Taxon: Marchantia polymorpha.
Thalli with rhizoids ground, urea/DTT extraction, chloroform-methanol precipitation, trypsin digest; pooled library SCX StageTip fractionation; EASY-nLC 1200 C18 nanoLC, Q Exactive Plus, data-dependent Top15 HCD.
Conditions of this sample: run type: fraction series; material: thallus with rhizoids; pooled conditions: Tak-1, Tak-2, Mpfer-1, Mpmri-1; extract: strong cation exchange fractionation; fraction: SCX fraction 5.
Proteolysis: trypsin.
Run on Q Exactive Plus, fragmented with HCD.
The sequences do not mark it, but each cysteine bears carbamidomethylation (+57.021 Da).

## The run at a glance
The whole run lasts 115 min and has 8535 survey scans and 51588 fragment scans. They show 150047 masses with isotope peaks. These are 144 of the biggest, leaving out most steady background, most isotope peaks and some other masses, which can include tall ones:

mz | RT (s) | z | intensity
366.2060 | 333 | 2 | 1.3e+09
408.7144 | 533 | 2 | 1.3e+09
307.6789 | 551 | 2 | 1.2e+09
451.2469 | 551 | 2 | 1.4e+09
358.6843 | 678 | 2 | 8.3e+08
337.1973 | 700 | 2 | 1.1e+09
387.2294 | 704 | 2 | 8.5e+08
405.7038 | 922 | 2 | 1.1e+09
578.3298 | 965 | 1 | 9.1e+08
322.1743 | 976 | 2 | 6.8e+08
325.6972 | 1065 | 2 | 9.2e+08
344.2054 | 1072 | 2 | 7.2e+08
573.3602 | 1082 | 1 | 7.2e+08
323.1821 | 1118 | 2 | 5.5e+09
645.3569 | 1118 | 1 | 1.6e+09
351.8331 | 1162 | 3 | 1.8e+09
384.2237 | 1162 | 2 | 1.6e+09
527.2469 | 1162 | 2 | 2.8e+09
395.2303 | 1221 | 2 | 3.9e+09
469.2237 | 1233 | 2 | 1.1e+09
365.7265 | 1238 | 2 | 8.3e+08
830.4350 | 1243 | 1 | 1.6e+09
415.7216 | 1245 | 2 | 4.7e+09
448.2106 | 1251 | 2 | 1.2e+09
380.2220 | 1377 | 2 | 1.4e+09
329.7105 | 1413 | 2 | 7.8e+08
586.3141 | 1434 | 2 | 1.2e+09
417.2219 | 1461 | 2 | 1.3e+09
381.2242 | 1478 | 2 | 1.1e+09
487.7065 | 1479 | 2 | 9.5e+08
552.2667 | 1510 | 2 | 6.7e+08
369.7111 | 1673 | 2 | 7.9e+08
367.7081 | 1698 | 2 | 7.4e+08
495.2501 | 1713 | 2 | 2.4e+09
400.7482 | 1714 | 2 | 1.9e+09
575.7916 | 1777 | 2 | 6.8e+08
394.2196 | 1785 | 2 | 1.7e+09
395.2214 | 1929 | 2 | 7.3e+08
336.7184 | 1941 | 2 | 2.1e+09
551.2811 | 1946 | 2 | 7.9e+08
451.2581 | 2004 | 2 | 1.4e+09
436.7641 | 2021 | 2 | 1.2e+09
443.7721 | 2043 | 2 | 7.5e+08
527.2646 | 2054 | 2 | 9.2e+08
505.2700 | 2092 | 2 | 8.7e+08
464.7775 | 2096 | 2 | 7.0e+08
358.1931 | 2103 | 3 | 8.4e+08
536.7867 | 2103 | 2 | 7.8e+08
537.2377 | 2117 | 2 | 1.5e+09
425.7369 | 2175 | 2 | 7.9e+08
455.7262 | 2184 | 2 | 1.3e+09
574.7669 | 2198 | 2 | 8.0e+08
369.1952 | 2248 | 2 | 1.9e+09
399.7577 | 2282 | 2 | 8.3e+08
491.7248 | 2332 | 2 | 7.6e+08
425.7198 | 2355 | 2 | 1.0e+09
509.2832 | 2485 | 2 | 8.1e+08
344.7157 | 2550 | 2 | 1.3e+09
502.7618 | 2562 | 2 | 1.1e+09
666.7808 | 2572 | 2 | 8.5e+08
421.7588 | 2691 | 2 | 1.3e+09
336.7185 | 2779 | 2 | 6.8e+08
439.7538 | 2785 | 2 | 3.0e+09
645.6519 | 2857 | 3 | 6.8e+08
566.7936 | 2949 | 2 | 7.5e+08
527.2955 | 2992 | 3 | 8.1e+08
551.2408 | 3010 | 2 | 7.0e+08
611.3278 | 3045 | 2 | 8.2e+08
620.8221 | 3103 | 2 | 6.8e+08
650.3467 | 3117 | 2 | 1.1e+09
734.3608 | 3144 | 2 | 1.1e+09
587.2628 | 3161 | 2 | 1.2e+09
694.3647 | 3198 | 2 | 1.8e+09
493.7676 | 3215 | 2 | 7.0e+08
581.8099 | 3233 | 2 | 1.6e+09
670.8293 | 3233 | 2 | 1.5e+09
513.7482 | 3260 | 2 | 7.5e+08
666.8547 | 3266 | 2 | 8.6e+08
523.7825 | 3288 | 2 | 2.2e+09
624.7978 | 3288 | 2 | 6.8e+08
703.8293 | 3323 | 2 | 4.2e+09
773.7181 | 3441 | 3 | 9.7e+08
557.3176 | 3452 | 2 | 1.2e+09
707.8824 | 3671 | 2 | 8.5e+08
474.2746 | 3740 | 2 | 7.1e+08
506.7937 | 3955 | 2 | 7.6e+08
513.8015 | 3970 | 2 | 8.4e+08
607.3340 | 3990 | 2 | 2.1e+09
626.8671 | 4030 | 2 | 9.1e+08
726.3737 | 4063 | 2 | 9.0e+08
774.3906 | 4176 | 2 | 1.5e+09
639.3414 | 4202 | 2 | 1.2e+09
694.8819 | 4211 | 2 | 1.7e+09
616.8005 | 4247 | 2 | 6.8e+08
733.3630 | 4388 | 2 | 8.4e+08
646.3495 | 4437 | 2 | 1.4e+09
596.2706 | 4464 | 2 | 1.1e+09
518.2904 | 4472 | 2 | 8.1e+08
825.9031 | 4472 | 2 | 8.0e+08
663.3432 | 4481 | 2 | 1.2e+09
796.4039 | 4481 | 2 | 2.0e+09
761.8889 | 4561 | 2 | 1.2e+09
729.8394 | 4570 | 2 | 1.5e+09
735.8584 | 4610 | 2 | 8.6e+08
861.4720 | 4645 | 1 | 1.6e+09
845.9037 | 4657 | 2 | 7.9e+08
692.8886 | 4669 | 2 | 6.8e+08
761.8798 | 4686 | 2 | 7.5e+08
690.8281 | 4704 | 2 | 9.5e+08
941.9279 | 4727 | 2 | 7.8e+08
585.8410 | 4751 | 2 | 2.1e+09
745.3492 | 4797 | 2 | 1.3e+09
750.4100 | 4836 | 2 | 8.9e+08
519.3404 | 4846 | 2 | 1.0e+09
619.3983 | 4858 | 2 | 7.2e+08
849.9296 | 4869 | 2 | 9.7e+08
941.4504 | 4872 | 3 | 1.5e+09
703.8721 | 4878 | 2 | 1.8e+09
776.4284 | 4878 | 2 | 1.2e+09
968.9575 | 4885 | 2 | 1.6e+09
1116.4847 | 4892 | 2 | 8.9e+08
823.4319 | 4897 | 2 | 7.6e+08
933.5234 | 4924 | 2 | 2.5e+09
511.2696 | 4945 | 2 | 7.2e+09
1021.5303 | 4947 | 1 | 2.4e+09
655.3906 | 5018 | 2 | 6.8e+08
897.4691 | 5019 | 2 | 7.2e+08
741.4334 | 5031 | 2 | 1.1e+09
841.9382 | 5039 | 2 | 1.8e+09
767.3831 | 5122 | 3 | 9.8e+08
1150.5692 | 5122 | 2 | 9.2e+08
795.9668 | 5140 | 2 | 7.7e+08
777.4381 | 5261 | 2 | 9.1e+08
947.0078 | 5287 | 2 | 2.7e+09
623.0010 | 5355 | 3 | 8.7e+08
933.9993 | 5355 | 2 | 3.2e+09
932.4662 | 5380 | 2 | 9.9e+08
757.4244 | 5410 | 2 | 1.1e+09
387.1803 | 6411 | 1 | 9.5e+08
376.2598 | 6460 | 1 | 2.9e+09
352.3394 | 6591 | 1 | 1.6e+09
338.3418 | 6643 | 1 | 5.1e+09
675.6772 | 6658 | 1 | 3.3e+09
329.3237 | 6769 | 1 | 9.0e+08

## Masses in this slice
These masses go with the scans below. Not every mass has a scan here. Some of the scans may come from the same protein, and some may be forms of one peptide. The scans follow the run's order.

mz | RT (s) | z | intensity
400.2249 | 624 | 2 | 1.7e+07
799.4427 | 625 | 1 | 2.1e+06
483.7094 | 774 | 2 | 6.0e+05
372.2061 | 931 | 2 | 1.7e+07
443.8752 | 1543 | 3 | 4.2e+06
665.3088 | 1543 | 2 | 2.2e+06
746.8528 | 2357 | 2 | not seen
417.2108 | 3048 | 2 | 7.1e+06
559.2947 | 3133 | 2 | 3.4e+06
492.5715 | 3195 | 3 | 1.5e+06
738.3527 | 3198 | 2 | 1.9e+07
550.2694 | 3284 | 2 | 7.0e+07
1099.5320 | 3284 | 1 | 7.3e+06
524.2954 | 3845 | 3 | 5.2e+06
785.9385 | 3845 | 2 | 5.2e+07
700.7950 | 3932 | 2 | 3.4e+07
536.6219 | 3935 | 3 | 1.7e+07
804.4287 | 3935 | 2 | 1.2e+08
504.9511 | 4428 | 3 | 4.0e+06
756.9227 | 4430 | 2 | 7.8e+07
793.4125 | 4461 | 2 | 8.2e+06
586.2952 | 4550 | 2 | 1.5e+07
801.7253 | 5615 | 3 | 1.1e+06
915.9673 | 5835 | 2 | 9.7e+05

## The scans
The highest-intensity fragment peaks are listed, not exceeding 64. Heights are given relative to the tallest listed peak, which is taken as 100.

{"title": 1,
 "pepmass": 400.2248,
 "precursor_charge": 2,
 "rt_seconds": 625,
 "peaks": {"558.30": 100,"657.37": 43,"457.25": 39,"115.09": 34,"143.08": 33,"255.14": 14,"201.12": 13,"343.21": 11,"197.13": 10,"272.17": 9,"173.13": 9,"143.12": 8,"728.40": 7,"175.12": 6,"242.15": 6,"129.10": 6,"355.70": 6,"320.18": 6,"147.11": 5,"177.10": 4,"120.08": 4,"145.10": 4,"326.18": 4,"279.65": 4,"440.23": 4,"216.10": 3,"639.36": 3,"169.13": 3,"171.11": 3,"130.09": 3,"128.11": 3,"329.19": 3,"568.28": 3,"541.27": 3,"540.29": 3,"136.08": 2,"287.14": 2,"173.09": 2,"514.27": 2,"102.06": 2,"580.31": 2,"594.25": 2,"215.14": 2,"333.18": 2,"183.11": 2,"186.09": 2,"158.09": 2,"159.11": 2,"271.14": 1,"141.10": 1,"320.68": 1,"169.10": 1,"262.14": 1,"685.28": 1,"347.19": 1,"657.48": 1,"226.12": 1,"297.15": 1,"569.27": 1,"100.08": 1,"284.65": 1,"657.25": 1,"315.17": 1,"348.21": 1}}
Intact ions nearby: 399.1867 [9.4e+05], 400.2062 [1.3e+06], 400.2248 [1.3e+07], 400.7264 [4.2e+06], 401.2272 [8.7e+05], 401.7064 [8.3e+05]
Top candidate: AAVTNAPR
Probability: 99%
Source protein: Haloacid dehalogenase-like hydrolase domain-containing protein Sgpp (AXG93_150s1080, A0A176WD13)
Explained peaks: 115.09 = a2, 141.10 = internal AP-CO, 143.08 = b2, 143.12 = internal AV-CO, 158.09 = y1-NH3, 169.10 = internal AP, 171.11 = internal AV, 173.13 = internal VT-CO, 175.12 = y1, 183.11 = internal VT-H2O, 186.09 = internal NA, 201.12 = internal VT, 216.10 = internal TN, 242.15 = b3, 255.14 = y2-NH3, 271.14 = y5-NH3^2, 272.17 = y2, 279.65 = y5^2, 287.14 = internal TNA, 297.15 = internal VTN-H2O, 315.17 = internal VTN, 320.18 = y6-H2O^2, 320.68 = y6-NH3^2, 326.18 = y3-NH3, 329.19 = y6^2, 343.21 = y3, 355.70 = y7-H2O^2, 440.23 = y4-NH3, 457.25 = y4, 540.29 = y5-H2O, 541.27 = y5-NH3, 558.30 = y5, 639.36 = y6-H2O, 657.37 = y6, 728.40 = y7

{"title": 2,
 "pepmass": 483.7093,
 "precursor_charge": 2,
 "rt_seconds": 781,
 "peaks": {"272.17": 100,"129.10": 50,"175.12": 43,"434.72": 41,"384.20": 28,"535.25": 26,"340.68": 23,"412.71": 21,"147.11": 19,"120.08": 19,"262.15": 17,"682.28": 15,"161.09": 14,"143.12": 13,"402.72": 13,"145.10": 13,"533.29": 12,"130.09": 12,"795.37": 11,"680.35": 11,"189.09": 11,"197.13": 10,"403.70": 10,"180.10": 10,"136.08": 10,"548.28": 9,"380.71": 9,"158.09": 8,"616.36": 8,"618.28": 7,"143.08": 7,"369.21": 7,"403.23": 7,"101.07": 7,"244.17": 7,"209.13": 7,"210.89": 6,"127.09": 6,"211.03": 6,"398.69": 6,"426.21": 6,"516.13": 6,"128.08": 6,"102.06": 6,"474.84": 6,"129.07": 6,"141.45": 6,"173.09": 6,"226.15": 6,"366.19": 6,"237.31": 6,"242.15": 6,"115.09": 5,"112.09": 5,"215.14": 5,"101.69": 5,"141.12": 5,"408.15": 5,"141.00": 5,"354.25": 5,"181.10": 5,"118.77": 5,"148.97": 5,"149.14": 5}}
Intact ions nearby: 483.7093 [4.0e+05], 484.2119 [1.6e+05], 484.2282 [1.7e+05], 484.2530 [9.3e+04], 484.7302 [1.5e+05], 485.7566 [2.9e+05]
Top candidate: no reliable match

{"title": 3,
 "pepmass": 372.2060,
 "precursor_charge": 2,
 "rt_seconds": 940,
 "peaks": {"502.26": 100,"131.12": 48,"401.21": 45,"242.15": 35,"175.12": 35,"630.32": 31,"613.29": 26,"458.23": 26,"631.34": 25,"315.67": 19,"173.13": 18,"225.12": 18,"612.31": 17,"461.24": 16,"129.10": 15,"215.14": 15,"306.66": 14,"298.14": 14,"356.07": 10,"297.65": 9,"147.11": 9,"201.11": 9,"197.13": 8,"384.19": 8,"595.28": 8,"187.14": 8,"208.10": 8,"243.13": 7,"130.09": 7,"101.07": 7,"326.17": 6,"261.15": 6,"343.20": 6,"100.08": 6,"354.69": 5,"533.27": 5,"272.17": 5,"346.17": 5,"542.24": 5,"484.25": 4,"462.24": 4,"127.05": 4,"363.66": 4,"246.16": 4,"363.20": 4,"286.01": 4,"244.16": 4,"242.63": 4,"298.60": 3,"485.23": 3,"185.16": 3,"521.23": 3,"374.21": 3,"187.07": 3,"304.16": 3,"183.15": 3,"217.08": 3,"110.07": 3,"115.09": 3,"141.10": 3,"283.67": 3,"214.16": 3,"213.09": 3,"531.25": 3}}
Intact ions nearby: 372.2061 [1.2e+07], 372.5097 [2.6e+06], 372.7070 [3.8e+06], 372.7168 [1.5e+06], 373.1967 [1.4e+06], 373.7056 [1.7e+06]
Top candidate: no confident match

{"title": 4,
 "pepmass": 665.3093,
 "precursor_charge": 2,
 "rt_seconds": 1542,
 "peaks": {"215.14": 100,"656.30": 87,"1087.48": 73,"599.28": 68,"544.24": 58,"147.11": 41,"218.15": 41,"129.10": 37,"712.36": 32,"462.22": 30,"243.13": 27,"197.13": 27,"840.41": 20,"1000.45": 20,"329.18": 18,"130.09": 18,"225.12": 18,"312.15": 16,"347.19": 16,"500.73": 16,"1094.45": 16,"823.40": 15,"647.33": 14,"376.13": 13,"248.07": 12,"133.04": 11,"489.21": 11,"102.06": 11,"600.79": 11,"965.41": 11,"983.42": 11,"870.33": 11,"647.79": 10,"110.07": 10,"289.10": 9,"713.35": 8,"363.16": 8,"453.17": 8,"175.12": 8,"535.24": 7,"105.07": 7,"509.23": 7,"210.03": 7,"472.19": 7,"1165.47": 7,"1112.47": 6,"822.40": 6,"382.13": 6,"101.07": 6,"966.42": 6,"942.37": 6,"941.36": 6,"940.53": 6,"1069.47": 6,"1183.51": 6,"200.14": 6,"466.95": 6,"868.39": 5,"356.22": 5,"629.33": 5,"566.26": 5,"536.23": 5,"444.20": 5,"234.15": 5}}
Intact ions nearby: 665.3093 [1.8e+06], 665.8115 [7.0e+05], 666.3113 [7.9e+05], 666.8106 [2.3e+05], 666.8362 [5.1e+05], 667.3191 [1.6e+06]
Top candidate: ELSCQIHDEAK
Probability: 99%
Source protein: RNA helicase (MARPO_0015s0089, A0A2R6XGR8)
Explained peaks: 101.07 = Imm-Q, 102.06 = a1, 110.07 = Imm-H, 129.10 = y1-H2O, 130.09 = y1-NH3, 133.04 = Imm-C(cam), 147.11 = y1, 200.14 = y2-H2O, 215.14 = a2, 218.15 = y2, 225.12 = b2-H2O, 243.13 = b2, 248.07 = internal SC, 289.10 = internal CQ, 312.15 = b3-H2O, 329.18 = y3-H2O, 347.19 = y3, 376.13 = internal SCQ, 382.13 = internal HDE, 453.17 = internal HDEA, 462.22 = y4, 472.19 = b4-H2O, 489.21 = internal LSCQ, 500.73 = y8^2, 535.24 = y9-H2O^2, 544.24 = y9^2, 599.28 = y5, 600.79 = y10^2, 656.30 = precursor-H2O^2, 712.36 = y6, 823.40 = y7-NH3, 840.41 = y7, 868.39 = b7, 965.41 = b8-H2O, 983.42 = b8, 1000.45 = y8, 1069.47 = y9-H2O, 1087.48 = y9, 1094.45 = b9-H2O, 1112.47 = b9, 1183.51 = b10

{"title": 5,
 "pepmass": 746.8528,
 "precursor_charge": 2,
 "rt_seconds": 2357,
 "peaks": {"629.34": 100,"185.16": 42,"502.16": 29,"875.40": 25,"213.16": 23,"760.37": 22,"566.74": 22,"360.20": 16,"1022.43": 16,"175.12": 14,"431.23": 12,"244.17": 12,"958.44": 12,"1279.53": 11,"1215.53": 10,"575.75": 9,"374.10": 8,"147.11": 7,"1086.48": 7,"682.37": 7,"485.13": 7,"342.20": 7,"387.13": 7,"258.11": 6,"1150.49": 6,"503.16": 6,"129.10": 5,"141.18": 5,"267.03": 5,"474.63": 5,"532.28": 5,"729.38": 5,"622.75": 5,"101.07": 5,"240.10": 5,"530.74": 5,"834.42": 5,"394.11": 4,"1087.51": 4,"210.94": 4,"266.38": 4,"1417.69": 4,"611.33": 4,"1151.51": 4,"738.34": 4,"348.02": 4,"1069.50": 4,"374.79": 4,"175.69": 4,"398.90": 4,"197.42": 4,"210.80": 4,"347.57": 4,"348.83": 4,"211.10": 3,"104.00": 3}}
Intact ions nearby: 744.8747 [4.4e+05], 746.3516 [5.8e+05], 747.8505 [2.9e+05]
Top candidate: IVEQM[+15.9949]DMPTAGQR isolated at M+1
Probability: 99%
Source protein: RNA helicase (MARPO_0015s0089, A0A2R6XGR8)
Explained peaks: 101.07 = Imm-Q, 175.12 = y1, 185.16 = a2, 213.16 = b2, 240.10 = internal EQ-H2O, 258.11 = internal EQ, 342.20 = b3, 360.20 = y3, 394.11 = internal M[+15.9949]DM, 431.23 = y4, 532.28 = y5, 566.74 = y10-H2O^2, 575.75 = y10^2, 611.33 = y6-H2O, 629.34 = y6, 760.37 = y7, 875.40 = y8, 958.44 = y9-CH4SO, 1022.43 = y9, 1150.49 = y10, 1215.53 = y11-CH4SO, 1279.53 = y11

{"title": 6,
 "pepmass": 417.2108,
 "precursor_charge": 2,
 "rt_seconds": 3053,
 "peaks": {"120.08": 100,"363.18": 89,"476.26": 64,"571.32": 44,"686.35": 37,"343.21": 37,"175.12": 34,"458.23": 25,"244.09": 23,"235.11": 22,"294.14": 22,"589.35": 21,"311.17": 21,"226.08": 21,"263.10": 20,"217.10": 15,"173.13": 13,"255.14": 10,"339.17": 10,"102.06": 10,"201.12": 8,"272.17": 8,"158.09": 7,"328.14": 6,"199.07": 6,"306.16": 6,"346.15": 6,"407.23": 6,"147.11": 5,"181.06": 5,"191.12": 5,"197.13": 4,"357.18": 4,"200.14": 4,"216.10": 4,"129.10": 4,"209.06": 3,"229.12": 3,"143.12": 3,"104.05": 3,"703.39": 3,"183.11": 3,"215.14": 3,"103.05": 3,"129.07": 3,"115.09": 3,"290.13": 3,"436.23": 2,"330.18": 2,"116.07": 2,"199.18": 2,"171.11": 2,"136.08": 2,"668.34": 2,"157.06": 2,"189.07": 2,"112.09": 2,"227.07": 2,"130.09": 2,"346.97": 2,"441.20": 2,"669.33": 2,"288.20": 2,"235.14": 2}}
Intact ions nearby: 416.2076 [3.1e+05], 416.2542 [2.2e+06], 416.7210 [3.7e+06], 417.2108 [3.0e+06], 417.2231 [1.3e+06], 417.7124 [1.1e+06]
Top candidate: FDLDAPR
Probability: 99%
Source protein: Uncharacterized protein (AXG93_593s1060, A0A176WP85)
Explained peaks: 112.09 = Imm-R-NH3, 120.08 = Imm-F, 158.09 = y1-NH3, 175.12 = y1, 201.12 = internal DL-CO, 229.12 = internal DL, 235.11 = a2, 255.14 = y2-NH3, 263.10 = b2, 272.17 = y2, 343.21 = y3, 441.20 = y4-NH3, 458.23 = y4, 571.32 = y5, 668.34 = y6-H2O, 686.35 = y6
Looks chimeric with: ENILGMR, 2+, precursor 416.72. Ions: 244.09 = b2, 306.16 = y2, 357.18 = b3, 363.18 = y3, 476.26 = y4, 589.35 = y5, 703.39 = y6

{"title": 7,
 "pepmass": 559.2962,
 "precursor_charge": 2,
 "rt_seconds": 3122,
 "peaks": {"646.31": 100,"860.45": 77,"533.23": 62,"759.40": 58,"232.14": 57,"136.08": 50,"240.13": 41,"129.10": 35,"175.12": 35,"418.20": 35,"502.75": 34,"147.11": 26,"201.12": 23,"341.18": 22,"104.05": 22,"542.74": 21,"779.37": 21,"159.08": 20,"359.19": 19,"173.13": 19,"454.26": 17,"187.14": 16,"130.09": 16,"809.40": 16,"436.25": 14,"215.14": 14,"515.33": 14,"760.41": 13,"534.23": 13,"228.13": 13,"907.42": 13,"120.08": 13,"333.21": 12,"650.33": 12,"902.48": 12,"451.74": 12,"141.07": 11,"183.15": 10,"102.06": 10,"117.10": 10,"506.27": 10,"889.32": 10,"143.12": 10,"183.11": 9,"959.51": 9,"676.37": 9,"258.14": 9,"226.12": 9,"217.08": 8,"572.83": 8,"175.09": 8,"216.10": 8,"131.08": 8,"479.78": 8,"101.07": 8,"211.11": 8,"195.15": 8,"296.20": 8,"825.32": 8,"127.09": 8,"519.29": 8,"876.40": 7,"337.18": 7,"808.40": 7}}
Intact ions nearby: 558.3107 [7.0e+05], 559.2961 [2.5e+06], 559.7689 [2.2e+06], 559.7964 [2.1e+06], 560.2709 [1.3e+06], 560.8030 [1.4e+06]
Top candidate: GTVTLIDADGR
Probability: 99%
Source protein: RING-type E3 ubiquitin transferase (AXG93_1881s1050, A0A176W5T3)
Explained peaks: 131.08 = a2, 141.07 = b2-H2O, 159.08 = b2, 173.13 = internal TV-CO, 175.12 = y1, 183.11 = internal TV-H2O, 187.14 = internal TL-CO, 201.12 = internal TV, 215.14 = internal TL, 232.14 = y2, 240.13 = b3-H2O, 258.14 = b3, 341.18 = b4-H2O, 359.19 = b4, 418.20 = y4, 454.26 = b5-H2O, 533.23 = y5, 646.31 = y6, 759.40 = y7, 860.45 = y8, 959.51 = y9

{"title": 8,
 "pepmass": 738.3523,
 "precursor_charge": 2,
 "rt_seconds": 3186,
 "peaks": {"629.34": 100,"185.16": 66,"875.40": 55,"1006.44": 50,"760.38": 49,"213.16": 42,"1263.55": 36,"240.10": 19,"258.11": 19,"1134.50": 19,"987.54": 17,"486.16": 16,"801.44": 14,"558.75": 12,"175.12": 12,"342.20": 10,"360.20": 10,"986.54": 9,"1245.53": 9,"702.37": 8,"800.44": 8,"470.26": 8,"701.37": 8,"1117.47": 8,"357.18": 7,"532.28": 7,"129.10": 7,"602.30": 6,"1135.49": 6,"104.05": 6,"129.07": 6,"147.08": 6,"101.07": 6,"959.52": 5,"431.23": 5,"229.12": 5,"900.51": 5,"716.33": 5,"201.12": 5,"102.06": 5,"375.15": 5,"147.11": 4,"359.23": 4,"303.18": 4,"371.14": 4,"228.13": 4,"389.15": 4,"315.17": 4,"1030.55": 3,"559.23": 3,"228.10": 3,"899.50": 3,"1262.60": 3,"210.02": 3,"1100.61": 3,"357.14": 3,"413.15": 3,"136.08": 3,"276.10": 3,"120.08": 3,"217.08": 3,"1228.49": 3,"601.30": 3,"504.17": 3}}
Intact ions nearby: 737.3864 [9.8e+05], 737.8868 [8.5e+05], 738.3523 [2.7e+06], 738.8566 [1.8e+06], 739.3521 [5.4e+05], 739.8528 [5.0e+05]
Top candidate: IVEQMDMPTAGQR
Probability: 99%
Source protein: RNA helicase (MARPO_0015s0089, A0A2R6XGR8)
Explained peaks: 101.07 = Imm-Q, 102.06 = Imm-E, 104.05 = Imm-M, 129.07 = internal AG, 175.12 = y1, 185.16 = a2, 201.12 = internal VE-CO, 213.16 = b2, 229.12 = internal VE, 240.10 = internal EQ-H2O, 258.11 = internal EQ, 303.18 = y2, 315.17 = y6^2, 342.20 = b3, 357.18 = internal VEQ, 360.20 = y3, 371.14 = internal EQM-H2O, 389.15 = internal EQM, 431.23 = y4, 470.26 = b4, 504.17 = internal EQMD, 532.28 = y5, 558.75 = y10-H2O^2, 601.30 = b5, 629.34 = y6, 716.33 = b6, 760.38 = y7, 875.40 = y8, 1006.44 = y9, 1117.47 = y10-NH3, 1134.50 = y10, 1245.53 = y11-H2O, 1263.55 = y11
Looks chimeric with: ASSEISVVVANGNAR, 2+, precursor 737.39. Ions: 375.15 = b4, 602.30 = y6, 701.37 = y7, 800.44 = y8, 899.50 = y9, 986.54 = y10

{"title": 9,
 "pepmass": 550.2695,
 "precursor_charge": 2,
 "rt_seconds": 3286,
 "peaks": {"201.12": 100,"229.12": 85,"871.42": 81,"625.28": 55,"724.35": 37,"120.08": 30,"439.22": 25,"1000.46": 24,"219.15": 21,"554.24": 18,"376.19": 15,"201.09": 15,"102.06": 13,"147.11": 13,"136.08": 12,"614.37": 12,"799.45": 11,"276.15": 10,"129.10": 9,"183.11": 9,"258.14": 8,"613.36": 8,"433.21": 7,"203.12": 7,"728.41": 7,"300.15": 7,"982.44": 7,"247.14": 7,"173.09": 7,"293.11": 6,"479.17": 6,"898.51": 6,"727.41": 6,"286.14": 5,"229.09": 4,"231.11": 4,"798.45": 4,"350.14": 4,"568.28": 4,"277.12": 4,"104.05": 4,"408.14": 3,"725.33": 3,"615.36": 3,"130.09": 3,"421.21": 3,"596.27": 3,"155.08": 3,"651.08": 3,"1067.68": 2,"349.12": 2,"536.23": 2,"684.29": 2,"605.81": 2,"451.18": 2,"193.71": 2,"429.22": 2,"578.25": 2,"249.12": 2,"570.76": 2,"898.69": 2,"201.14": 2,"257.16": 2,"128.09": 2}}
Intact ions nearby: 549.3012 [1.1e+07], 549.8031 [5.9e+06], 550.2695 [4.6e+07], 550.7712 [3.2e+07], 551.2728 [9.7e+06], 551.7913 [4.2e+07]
Top candidate: VEFVADYEK
Probability: 99%
Source protein: RNA helicase (MARPO_0015s0089, A0A2R6XGR8)
Explained peaks: 102.06 = Imm-E, 120.08 = Imm-F, 129.10 = y1-H2O, 130.09 = y1-NH3, 136.08 = Imm-Y, 147.11 = y1, 201.12 = a2, 219.15 = internal FV-CO, 229.12 = b2, 247.14 = internal FV, 249.12 = internal EF-CO, 258.14 = y2-H2O, 276.15 = y2, 277.12 = internal EF, 286.14 = internal VAD, 293.11 = internal YE, 350.14 = internal ADY, 376.19 = b3, 408.14 = internal DYE, 421.21 = y3-H2O, 433.21 = internal FVAD, 439.22 = y3, 479.17 = internal ADYE, 536.23 = y4-H2O, 554.24 = y4, 625.28 = y5, 724.35 = y6, 871.42 = y7, 982.44 = y8-H2O, 1000.46 = y8

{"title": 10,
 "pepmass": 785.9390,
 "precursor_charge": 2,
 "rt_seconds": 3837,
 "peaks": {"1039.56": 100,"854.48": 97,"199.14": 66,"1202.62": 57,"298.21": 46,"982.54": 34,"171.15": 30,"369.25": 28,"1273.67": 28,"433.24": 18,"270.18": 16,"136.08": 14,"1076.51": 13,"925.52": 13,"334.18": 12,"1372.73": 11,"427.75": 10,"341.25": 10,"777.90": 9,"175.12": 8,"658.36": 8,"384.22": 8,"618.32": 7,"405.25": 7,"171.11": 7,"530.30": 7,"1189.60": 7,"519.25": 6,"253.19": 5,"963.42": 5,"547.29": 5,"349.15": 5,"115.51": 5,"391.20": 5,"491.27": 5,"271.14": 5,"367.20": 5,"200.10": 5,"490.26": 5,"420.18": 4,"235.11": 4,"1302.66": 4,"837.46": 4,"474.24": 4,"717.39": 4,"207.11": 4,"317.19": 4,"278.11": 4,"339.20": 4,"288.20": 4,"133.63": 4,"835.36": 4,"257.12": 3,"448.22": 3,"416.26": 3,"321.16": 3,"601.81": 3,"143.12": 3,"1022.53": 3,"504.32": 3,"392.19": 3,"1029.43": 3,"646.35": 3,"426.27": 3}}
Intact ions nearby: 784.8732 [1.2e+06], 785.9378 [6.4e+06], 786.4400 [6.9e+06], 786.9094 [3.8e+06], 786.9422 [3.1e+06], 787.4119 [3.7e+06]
Top candidate: VVVAYGGAPVQNQLR
Probability: 99%
Source protein: RNA helicase (MARPO_0015s0089, A0A2R6XGR8)
Explained peaks: 136.08 = Imm-Y, 143.12 = internal VA-CO, 171.11 = internal VA, 171.15 = a2, 175.12 = y1, 199.14 = b2, 207.11 = internal AY-CO, 235.11 = internal AY, 270.18 = internal VVA, 278.11 = internal YGG, 288.20 = y2, 298.21 = b3, 334.18 = internal VAY, 341.25 = a4, 349.15 = internal AYGG, 369.25 = b4, 391.20 = internal VAYG, 416.26 = y3, 427.75 = y7^2, 433.24 = internal VVAY, 530.30 = y4, 601.81 = y11^2, 646.35 = b7, 658.36 = y5, 717.39 = b8, 837.46 = y7-NH3, 854.48 = y7, 925.52 = y8, 982.54 = y9, 1022.53 = y10-NH3, 1039.56 = y10, 1202.62 = y11, 1273.67 = y12, 1372.73 = y13
Looks chimeric with: QAALILQEETEEAK, 2+, precursor 786.91. Ions: 200.10 = b2, 271.14 = b3, 384.22 = b4, 963.42 = y8, 1076.51 = y9, 1189.60 = y10

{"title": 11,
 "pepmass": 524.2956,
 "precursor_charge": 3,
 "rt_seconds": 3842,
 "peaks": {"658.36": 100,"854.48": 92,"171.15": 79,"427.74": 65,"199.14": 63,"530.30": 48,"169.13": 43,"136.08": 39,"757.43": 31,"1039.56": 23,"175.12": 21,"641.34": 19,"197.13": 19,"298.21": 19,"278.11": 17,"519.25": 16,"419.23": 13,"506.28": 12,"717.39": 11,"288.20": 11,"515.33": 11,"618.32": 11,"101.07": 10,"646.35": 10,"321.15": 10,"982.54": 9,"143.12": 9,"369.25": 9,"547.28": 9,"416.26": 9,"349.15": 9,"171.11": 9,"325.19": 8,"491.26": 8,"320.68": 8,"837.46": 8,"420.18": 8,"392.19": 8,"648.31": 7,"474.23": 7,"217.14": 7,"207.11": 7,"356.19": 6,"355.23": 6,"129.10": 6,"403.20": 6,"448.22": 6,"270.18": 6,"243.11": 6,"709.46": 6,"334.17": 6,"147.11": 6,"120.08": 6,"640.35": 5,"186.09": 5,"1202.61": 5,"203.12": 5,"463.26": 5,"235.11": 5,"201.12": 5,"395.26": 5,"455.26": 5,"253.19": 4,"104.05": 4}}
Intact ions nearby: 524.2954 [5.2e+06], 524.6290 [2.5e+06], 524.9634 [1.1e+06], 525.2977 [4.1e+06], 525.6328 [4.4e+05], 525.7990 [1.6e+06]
Same neutral mass as scan 10, in a different charge state and at about the same time. Shared peaks include that scan's y2, y3, y4, y5, y7, y7^2, y9 and y10.
Top candidate: VVVAYGGAPVQNQLR
Probability: 99%
Source protein: RNA helicase (MARPO_0015s0089, A0A2R6XGR8)
Explained peaks: 101.07 = Imm-Q, 136.08 = Imm-Y, 143.12 = internal VA-CO, 169.13 = internal PV-CO, 171.11 = internal VA, 171.15 = a2, 175.12 = y1, 186.09 = internal GGA, 197.13 = internal PV, 199.14 = b2, 207.11 = internal AY-CO, 235.11 = internal AY, 243.11 = internal QN, 270.18 = internal VVA, 278.11 = internal YGG, 288.20 = y2, 298.21 = b3, 325.19 = internal PVQ, 334.17 = internal VAY, 349.15 = internal AYGG, 356.19 = internal NQL, 369.25 = b4, 416.26 = y3, 419.23 = y7-NH3^2, 427.74 = y7^2, 463.26 = y8^2, 530.30 = y4, 641.34 = y5-NH3, 646.35 = b7, 658.36 = y5, 717.39 = b8, 757.43 = y6, 837.46 = y7-NH3, 854.48 = y7, 982.54 = y9, 1039.56 = y10

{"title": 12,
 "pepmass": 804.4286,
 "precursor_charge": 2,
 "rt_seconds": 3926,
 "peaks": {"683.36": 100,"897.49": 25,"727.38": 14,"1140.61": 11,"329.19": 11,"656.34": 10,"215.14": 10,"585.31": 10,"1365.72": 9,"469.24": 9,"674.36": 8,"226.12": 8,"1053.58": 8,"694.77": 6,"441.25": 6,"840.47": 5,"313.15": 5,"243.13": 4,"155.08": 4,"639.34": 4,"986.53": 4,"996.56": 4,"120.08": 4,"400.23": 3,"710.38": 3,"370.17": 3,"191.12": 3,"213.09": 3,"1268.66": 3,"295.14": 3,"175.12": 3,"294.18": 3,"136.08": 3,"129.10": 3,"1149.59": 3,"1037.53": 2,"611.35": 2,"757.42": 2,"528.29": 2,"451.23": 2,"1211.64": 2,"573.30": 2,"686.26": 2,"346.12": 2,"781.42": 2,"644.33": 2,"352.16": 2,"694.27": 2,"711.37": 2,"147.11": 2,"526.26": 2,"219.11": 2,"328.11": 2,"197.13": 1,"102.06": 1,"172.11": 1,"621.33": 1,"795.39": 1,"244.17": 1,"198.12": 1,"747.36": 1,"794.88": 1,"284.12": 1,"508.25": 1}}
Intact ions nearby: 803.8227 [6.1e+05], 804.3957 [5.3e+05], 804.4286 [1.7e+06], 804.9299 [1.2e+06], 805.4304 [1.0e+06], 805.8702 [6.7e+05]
Top candidate: EIPGASGVGLAAGGAAPGR
Probability: 99%
Source protein: RNA helicase (MARPO_0015s0089, A0A2R6XGR8)
Explained peaks: 102.06 = a1, 155.08 = internal PG, 175.12 = y1, 215.14 = a2, 226.12 = internal PGA, 243.13 = b2, 313.15 = internal PGAS, 329.19 = y3, 370.17 = internal PGASG, 400.23 = y4, 469.24 = internal PGASGV, 528.29 = y6, 585.31 = y7, 656.34 = y8, 674.36 = y17-H2O^2, 683.36 = y17^2, 711.37 = b8, 727.38 = y9, 840.47 = y10, 897.49 = y11, 996.56 = y12, 1053.58 = y13, 1140.61 = y14, 1211.64 = y15, 1268.66 = y16, 1365.72 = y17

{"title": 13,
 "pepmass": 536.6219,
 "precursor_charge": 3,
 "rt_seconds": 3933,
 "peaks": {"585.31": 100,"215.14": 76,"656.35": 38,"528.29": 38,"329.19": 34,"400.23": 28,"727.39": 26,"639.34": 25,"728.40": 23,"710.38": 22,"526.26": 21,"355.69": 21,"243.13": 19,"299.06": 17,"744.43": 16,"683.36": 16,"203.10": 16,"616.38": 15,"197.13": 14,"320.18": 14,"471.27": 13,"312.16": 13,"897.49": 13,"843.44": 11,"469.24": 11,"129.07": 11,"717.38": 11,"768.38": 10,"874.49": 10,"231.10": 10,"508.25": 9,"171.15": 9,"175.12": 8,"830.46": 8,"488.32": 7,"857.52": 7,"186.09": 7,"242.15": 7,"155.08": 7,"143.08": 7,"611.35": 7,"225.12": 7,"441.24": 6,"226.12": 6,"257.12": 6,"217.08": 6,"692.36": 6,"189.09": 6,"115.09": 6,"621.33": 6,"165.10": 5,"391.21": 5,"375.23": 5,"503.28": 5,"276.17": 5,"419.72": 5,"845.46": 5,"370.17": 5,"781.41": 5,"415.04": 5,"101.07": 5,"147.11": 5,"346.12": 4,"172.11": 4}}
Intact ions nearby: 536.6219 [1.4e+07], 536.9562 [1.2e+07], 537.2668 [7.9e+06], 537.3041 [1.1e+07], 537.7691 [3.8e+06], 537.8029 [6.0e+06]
Same neutral mass as scan 12, at another charge and at about the same time. Shared peaks include scan 12's y3, y4, y6, y7, y8, y9, y11 and y17^2.
Top candidate: EIPGASGVGLAAGGAAPGR
Probability: 99%
Source protein: RNA helicase (MARPO_0015s0089, A0A2R6XGR8)
Explained peaks: 101.07 = internal GA-CO, 115.09 = internal AA-CO, 129.07 = internal GA, 143.08 = internal AA, 155.08 = internal PG, 165.10 = y3^2, 175.12 = y1, 186.09 = internal AGG, 215.14 = a2, 225.12 = b2-H2O, 226.12 = internal PGA, 242.15 = internal GLA, 243.13 = b2, 257.12 = internal AAGG, 312.16 = y3-NH3, 329.19 = y3, 370.17 = internal PGASG, 400.23 = y4, 469.24 = internal PGASGV, 471.27 = y5, 528.29 = y6, 585.31 = y7, 656.35 = y8, 683.36 = y17^2, 727.39 = y9, 768.38 = b9, 897.49 = y11
Looks chimeric with: DTLQQLVTR, 2+, precursor 537.30. Ions: 217.08 = b2, 276.17 = y2, 375.23 = y3, 488.32 = y4, 616.38 = y5, 744.43 = y6, 857.52 = y7

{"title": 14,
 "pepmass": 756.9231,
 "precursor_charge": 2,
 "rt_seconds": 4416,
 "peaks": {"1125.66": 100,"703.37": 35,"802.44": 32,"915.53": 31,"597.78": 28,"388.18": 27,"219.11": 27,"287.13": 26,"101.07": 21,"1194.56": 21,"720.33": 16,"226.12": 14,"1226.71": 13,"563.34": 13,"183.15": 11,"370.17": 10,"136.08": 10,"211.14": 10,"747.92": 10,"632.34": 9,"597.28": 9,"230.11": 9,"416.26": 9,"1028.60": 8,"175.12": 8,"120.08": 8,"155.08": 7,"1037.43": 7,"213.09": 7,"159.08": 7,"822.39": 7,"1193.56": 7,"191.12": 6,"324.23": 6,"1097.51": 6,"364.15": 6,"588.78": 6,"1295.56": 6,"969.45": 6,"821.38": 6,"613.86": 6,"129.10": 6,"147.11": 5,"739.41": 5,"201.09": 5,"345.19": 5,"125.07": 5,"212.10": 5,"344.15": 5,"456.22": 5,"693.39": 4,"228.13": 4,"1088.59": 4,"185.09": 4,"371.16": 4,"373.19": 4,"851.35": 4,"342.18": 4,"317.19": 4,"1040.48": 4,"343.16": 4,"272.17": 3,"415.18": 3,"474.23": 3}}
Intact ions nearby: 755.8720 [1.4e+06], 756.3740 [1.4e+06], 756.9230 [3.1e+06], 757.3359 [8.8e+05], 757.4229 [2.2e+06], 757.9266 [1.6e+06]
Top candidate: TGQTPILVATDVAAR
Probability: 99%
Source protein: RNA helicase (MARPO_0015s0089, A0A2R6XGR8)
Explained peaks: 101.07 = Imm-Q, 159.08 = b2, 175.12 = y1, 183.15 = internal PI-CO, 211.14 = internal PI, 212.10 = internal QT-H2O, 230.11 = internal QT, 287.13 = b3, 317.19 = y3, 324.23 = internal PIL, 370.17 = b4-H2O, 371.16 = b4-NH3, 388.18 = b4, 416.26 = y4, 563.34 = y11^2, 613.86 = y12^2, 632.34 = y6, 693.39 = b7-H2O, 703.37 = y7, 747.92 = precursor-H2O^2, 802.44 = y8, 915.53 = y9, 1028.60 = y10, 1125.66 = y11, 1226.71 = y12

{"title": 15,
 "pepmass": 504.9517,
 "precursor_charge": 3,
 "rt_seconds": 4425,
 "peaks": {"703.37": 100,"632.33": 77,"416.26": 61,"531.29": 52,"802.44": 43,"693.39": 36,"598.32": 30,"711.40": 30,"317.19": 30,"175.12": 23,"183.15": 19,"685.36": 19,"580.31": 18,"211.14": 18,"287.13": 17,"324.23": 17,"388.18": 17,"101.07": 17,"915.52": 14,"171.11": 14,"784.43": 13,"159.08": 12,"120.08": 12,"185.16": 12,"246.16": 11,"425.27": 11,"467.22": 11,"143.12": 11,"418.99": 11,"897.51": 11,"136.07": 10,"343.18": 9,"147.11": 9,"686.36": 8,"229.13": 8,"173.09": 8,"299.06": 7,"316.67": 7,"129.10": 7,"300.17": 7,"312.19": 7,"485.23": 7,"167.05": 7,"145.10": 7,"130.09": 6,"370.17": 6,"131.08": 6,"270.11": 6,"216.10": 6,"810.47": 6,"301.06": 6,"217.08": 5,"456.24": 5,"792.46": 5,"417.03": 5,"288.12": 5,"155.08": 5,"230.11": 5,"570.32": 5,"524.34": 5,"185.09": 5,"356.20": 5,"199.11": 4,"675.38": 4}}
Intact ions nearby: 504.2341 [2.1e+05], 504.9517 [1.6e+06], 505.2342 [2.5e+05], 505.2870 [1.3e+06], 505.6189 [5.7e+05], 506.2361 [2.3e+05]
The same neutral mass as scan 14, in a different charge state and at about the same time. The peaks in common include that scan's b4, y1, y3, y4, y6, y7, y8 and y9.
Top candidate: TGQTPILVATDVAAR
Probability: 99%
Source protein: RNA helicase (MARPO_0015s0089, A0A2R6XGR8)
Explained peaks: 101.07 = Imm-Q, 131.08 = a2, 143.12 = internal VA-CO, 145.10 = internal AT-CO, 155.08 = internal AT-H2O, 159.08 = b2, 171.11 = internal VA, 173.09 = internal AT, 175.12 = y1, 183.15 = internal PI-CO, 199.11 = internal TP, 211.14 = internal PI, 217.08 = internal TD, 229.13 = y2-NH3, 230.11 = internal QT, 246.16 = y2, 270.11 = b3-NH3, 287.13 = b3, 288.12 = internal ATD, 300.17 = y3-NH3, 312.19 = internal TPI, 316.67 = y6^2, 317.19 = y3, 324.23 = internal PIL, 343.18 = y7-H2O^2, 370.17 = b4-H2O, 388.18 = b4, 416.26 = y4, 425.27 = internal TPIL, 467.22 = b5-H2O, 485.23 = b5, 531.29 = y5, 570.32 = a6, 580.31 = b6-H2O, 598.32 = b6, 632.33 = y6, 685.36 = y7-H2O, 693.39 = b7-H2O, 703.37 = y7, 711.40 = b7, 784.43 = y8-H2O, 792.46 = b8-H2O, 802.44 = y8, 810.47 = b8, 897.51 = y9-H2O, 915.52 = y9

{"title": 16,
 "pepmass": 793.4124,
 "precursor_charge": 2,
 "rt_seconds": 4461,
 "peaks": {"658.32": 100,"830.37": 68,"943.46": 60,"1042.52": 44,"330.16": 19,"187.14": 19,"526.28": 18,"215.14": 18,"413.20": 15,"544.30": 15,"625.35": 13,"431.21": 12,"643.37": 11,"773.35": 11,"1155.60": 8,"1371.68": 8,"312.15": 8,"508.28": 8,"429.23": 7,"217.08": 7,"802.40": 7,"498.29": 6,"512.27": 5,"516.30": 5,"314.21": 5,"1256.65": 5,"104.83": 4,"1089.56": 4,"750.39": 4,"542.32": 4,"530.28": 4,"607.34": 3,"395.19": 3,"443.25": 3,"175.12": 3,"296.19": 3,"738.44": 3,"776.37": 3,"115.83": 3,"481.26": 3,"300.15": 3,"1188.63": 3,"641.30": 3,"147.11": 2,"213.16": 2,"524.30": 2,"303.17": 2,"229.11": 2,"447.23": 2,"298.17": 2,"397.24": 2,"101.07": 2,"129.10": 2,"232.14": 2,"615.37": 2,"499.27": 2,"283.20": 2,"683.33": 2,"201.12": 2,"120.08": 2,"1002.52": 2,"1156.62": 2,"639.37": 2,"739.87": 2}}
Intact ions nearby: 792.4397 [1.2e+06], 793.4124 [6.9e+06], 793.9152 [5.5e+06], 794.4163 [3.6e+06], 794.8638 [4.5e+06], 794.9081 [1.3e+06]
Top candidate: TLDTLVLGDPNGSAGR
Probability: 99%
Source protein: protein-serine/threonine phosphatase (AXG93_2779s1160, A0A176W3E7)
Explained peaks: 187.14 = a2, 215.14 = b2, 217.08 = internal DT, 232.14 = y2, 303.17 = y3, 312.15 = b3-H2O, 314.21 = internal TLV, 330.16 = b3, 413.20 = b4-H2O, 429.23 = internal DTLV, 431.21 = b4, 443.25 = internal LDTL, 447.23 = y5, 516.30 = a5, 526.28 = b5-H2O, 544.30 = b5, 615.37 = a6, 625.35 = b6-H2O, 641.30 = y7-NH3, 643.37 = b6, 658.32 = y7, 738.44 = b7-H2O, 773.35 = y8, 830.37 = y9, 943.46 = y10, 1042.52 = y11, 1155.60 = y12, 1256.65 = y13, 1371.68 = y14

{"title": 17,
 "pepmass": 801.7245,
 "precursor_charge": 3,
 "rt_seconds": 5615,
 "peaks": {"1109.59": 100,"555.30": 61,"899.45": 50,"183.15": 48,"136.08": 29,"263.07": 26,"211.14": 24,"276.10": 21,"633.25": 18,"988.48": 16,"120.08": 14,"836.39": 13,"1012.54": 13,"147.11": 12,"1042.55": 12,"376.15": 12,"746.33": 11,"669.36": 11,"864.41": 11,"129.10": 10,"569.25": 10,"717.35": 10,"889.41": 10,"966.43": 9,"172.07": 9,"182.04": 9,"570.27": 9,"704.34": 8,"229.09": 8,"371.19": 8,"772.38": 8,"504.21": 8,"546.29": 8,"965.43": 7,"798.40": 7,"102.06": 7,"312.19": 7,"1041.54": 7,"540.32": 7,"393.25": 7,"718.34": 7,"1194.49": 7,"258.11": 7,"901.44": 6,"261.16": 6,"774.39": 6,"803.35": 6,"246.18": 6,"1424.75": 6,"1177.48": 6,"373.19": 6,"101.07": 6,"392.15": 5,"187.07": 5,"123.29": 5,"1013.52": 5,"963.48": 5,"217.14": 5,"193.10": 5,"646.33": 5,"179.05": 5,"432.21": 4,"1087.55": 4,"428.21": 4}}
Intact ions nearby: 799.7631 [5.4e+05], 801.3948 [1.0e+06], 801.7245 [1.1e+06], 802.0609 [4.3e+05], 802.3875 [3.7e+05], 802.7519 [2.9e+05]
Top candidate: DM[+15.9949]LQEIGYNGGVPITEEFFVK isolated at M+1
Probability: 98%
Source protein: Haloacid dehalogenase-like hydrolase domain-containing protein Sgpp (AXG93_150s1080, A0A176WD13)
Explained peaks: 101.07 = Imm-Q, 102.06 = Imm-E, 120.08 = Imm-F, 129.10 = y1-H2O, 136.08 = Imm-Y, 147.11 = y1, 172.07 = internal NG, 183.15 = internal PI-CO, 211.14 = internal PI, 229.09 = internal NGG, 246.18 = y2, 258.11 = internal QE, 263.07 = b2, 312.19 = internal PIT, 371.19 = internal LQE, 376.15 = b3, 392.15 = internal GYNG, 393.25 = y3, 428.21 = internal QEIG, 504.21 = b4, 540.32 = y4, 546.29 = y9-H2O^2, 555.30 = y9^2, 570.27 = internal PITEE, 633.25 = b5, 669.36 = y5, 718.34 = a6, 746.33 = b6, 798.40 = y6, 803.35 = b7, 899.45 = y7, 966.43 = b8, 1012.54 = y8, 1109.59 = y9, 1177.48 = b11-NH3

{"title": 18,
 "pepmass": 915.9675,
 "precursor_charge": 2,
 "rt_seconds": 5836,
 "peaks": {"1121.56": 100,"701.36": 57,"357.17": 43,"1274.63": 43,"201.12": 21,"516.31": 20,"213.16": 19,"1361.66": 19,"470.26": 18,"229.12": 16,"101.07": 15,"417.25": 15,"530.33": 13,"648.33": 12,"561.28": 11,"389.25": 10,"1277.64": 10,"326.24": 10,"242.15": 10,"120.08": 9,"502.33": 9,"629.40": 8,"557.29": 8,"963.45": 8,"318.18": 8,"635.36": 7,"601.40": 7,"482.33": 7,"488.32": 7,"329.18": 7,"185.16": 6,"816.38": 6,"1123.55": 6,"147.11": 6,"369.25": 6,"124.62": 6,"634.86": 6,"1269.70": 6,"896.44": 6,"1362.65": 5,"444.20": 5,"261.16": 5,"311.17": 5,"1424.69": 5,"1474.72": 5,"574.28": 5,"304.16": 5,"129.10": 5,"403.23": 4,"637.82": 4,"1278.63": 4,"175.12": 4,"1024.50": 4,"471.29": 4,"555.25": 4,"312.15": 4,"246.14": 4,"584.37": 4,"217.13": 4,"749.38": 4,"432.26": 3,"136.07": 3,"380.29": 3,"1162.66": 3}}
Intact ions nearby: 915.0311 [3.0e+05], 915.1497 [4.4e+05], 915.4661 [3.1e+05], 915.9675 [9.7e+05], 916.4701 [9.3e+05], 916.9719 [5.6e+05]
Top candidate: DIQLSPTIFDPGDWVK
Probability: 99%
Source protein: RING-type E3 ubiquitin transferase (AXG93_1881s1050, A0A176W5T3)
Explained peaks: 101.07 = Imm-Q, 120.08 = Imm-F, 129.10 = y1-H2O, 147.11 = y1, 201.12 = a2, 229.12 = b2, 329.18 = a3, 357.17 = b3, 432.26 = y3, 470.26 = b4, 555.25 = internal PGDWV, 557.29 = b5, 574.28 = internal PTIFD, 637.82 = y11^2, 701.36 = y6, 816.38 = y7, 963.45 = y8, 1274.63 = y11, 1361.66 = y12

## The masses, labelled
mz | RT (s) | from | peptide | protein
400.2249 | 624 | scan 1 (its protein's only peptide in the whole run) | AAVTNAPR | Haloacid dehalogenase-like hydrolase domain-containing protein Sgpp (A0A176WD13) (rests on one peptide)
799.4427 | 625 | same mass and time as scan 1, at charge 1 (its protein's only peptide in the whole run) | AAVTNAPR | Haloacid dehalogenase-like hydrolase domain-containing protein Sgpp (A0A176WD13) (rests on one peptide)
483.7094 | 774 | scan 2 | unknown | -
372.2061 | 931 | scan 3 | unknown | -
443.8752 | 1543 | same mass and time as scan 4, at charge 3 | ELSCQIHDEAK | RNA helicase (A0A2R6XGR8)
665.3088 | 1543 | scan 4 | ELSCQIHDEAK | RNA helicase (A0A2R6XGR8)
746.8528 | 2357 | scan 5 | IVEQM[+15.9949]DMPTAGQR isolated at M+1 | RNA helicase (A0A2R6XGR8)
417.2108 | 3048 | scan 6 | FDLDAPR | Uncharacterized protein (A0A176WP85)
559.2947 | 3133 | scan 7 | GTVTLIDADGR | RING-type E3 ubiquitin transferase (A0A176W5T3)
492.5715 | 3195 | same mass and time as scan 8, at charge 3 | IVEQMDMPTAGQR | RNA helicase (A0A2R6XGR8)
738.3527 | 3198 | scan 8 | IVEQMDMPTAGQR | RNA helicase (A0A2R6XGR8)
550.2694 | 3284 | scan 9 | VEFVADYEK | RNA helicase (A0A2R6XGR8)
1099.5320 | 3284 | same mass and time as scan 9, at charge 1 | VEFVADYEK | RNA helicase (A0A2R6XGR8)
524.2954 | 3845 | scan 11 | VVVAYGGAPVQNQLR | RNA helicase (A0A2R6XGR8)
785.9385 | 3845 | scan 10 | VVVAYGGAPVQNQLR | RNA helicase (A0A2R6XGR8)
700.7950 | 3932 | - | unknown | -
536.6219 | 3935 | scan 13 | EIPGASGVGLAAGGAAPGR | RNA helicase (A0A2R6XGR8)
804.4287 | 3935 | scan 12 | EIPGASGVGLAAGGAAPGR | RNA helicase (A0A2R6XGR8)
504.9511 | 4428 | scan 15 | TGQTPILVATDVAAR | RNA helicase (A0A2R6XGR8)
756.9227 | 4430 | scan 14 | TGQTPILVATDVAAR | RNA helicase (A0A2R6XGR8)
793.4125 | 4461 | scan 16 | TLDTLVLGDPNGSAGR | protein-serine/threonine phosphatase (A0A176W3E7)
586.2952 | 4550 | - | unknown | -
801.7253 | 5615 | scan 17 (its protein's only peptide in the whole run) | DM[+15.9949]LQEIGYNGGVPITEEFFVK isolated at M+1 | Haloacid dehalogenase-like hydrolase domain-containing protein Sgpp (A0A176WD13) (rests on one peptide)
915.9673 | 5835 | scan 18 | DIQLSPTIFDPGDWVK | RING-type E3 ubiquitin transferase (A0A176W5T3)

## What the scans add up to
- Scans 1 and 17: 2 peptides of Haloacid dehalogenase-like hydrolase domain-containing protein Sgpp (AXG93_150s1080, A0A176WD13). These scans cover residues 137-157 and 220-227 of its 339 residues.
- Scans 4, 5, 8, 9, 10, 11, 12, 13, 14 and 15: 6 peptides of RNA helicase (MARPO_0015s0089, A0A2R6XGR8). These scans cover residues 92-110, 289-299, 309-323, 376-388, 431-439 and 507-521 of its 659 residues.
- Scans 7 and 18: 2 peptides of RING-type E3 ubiquitin transferase (AXG93_1881s1050, A0A176W5T3). These scans cover residues 1061-1076 and 1670-1680 of its 1839 residues.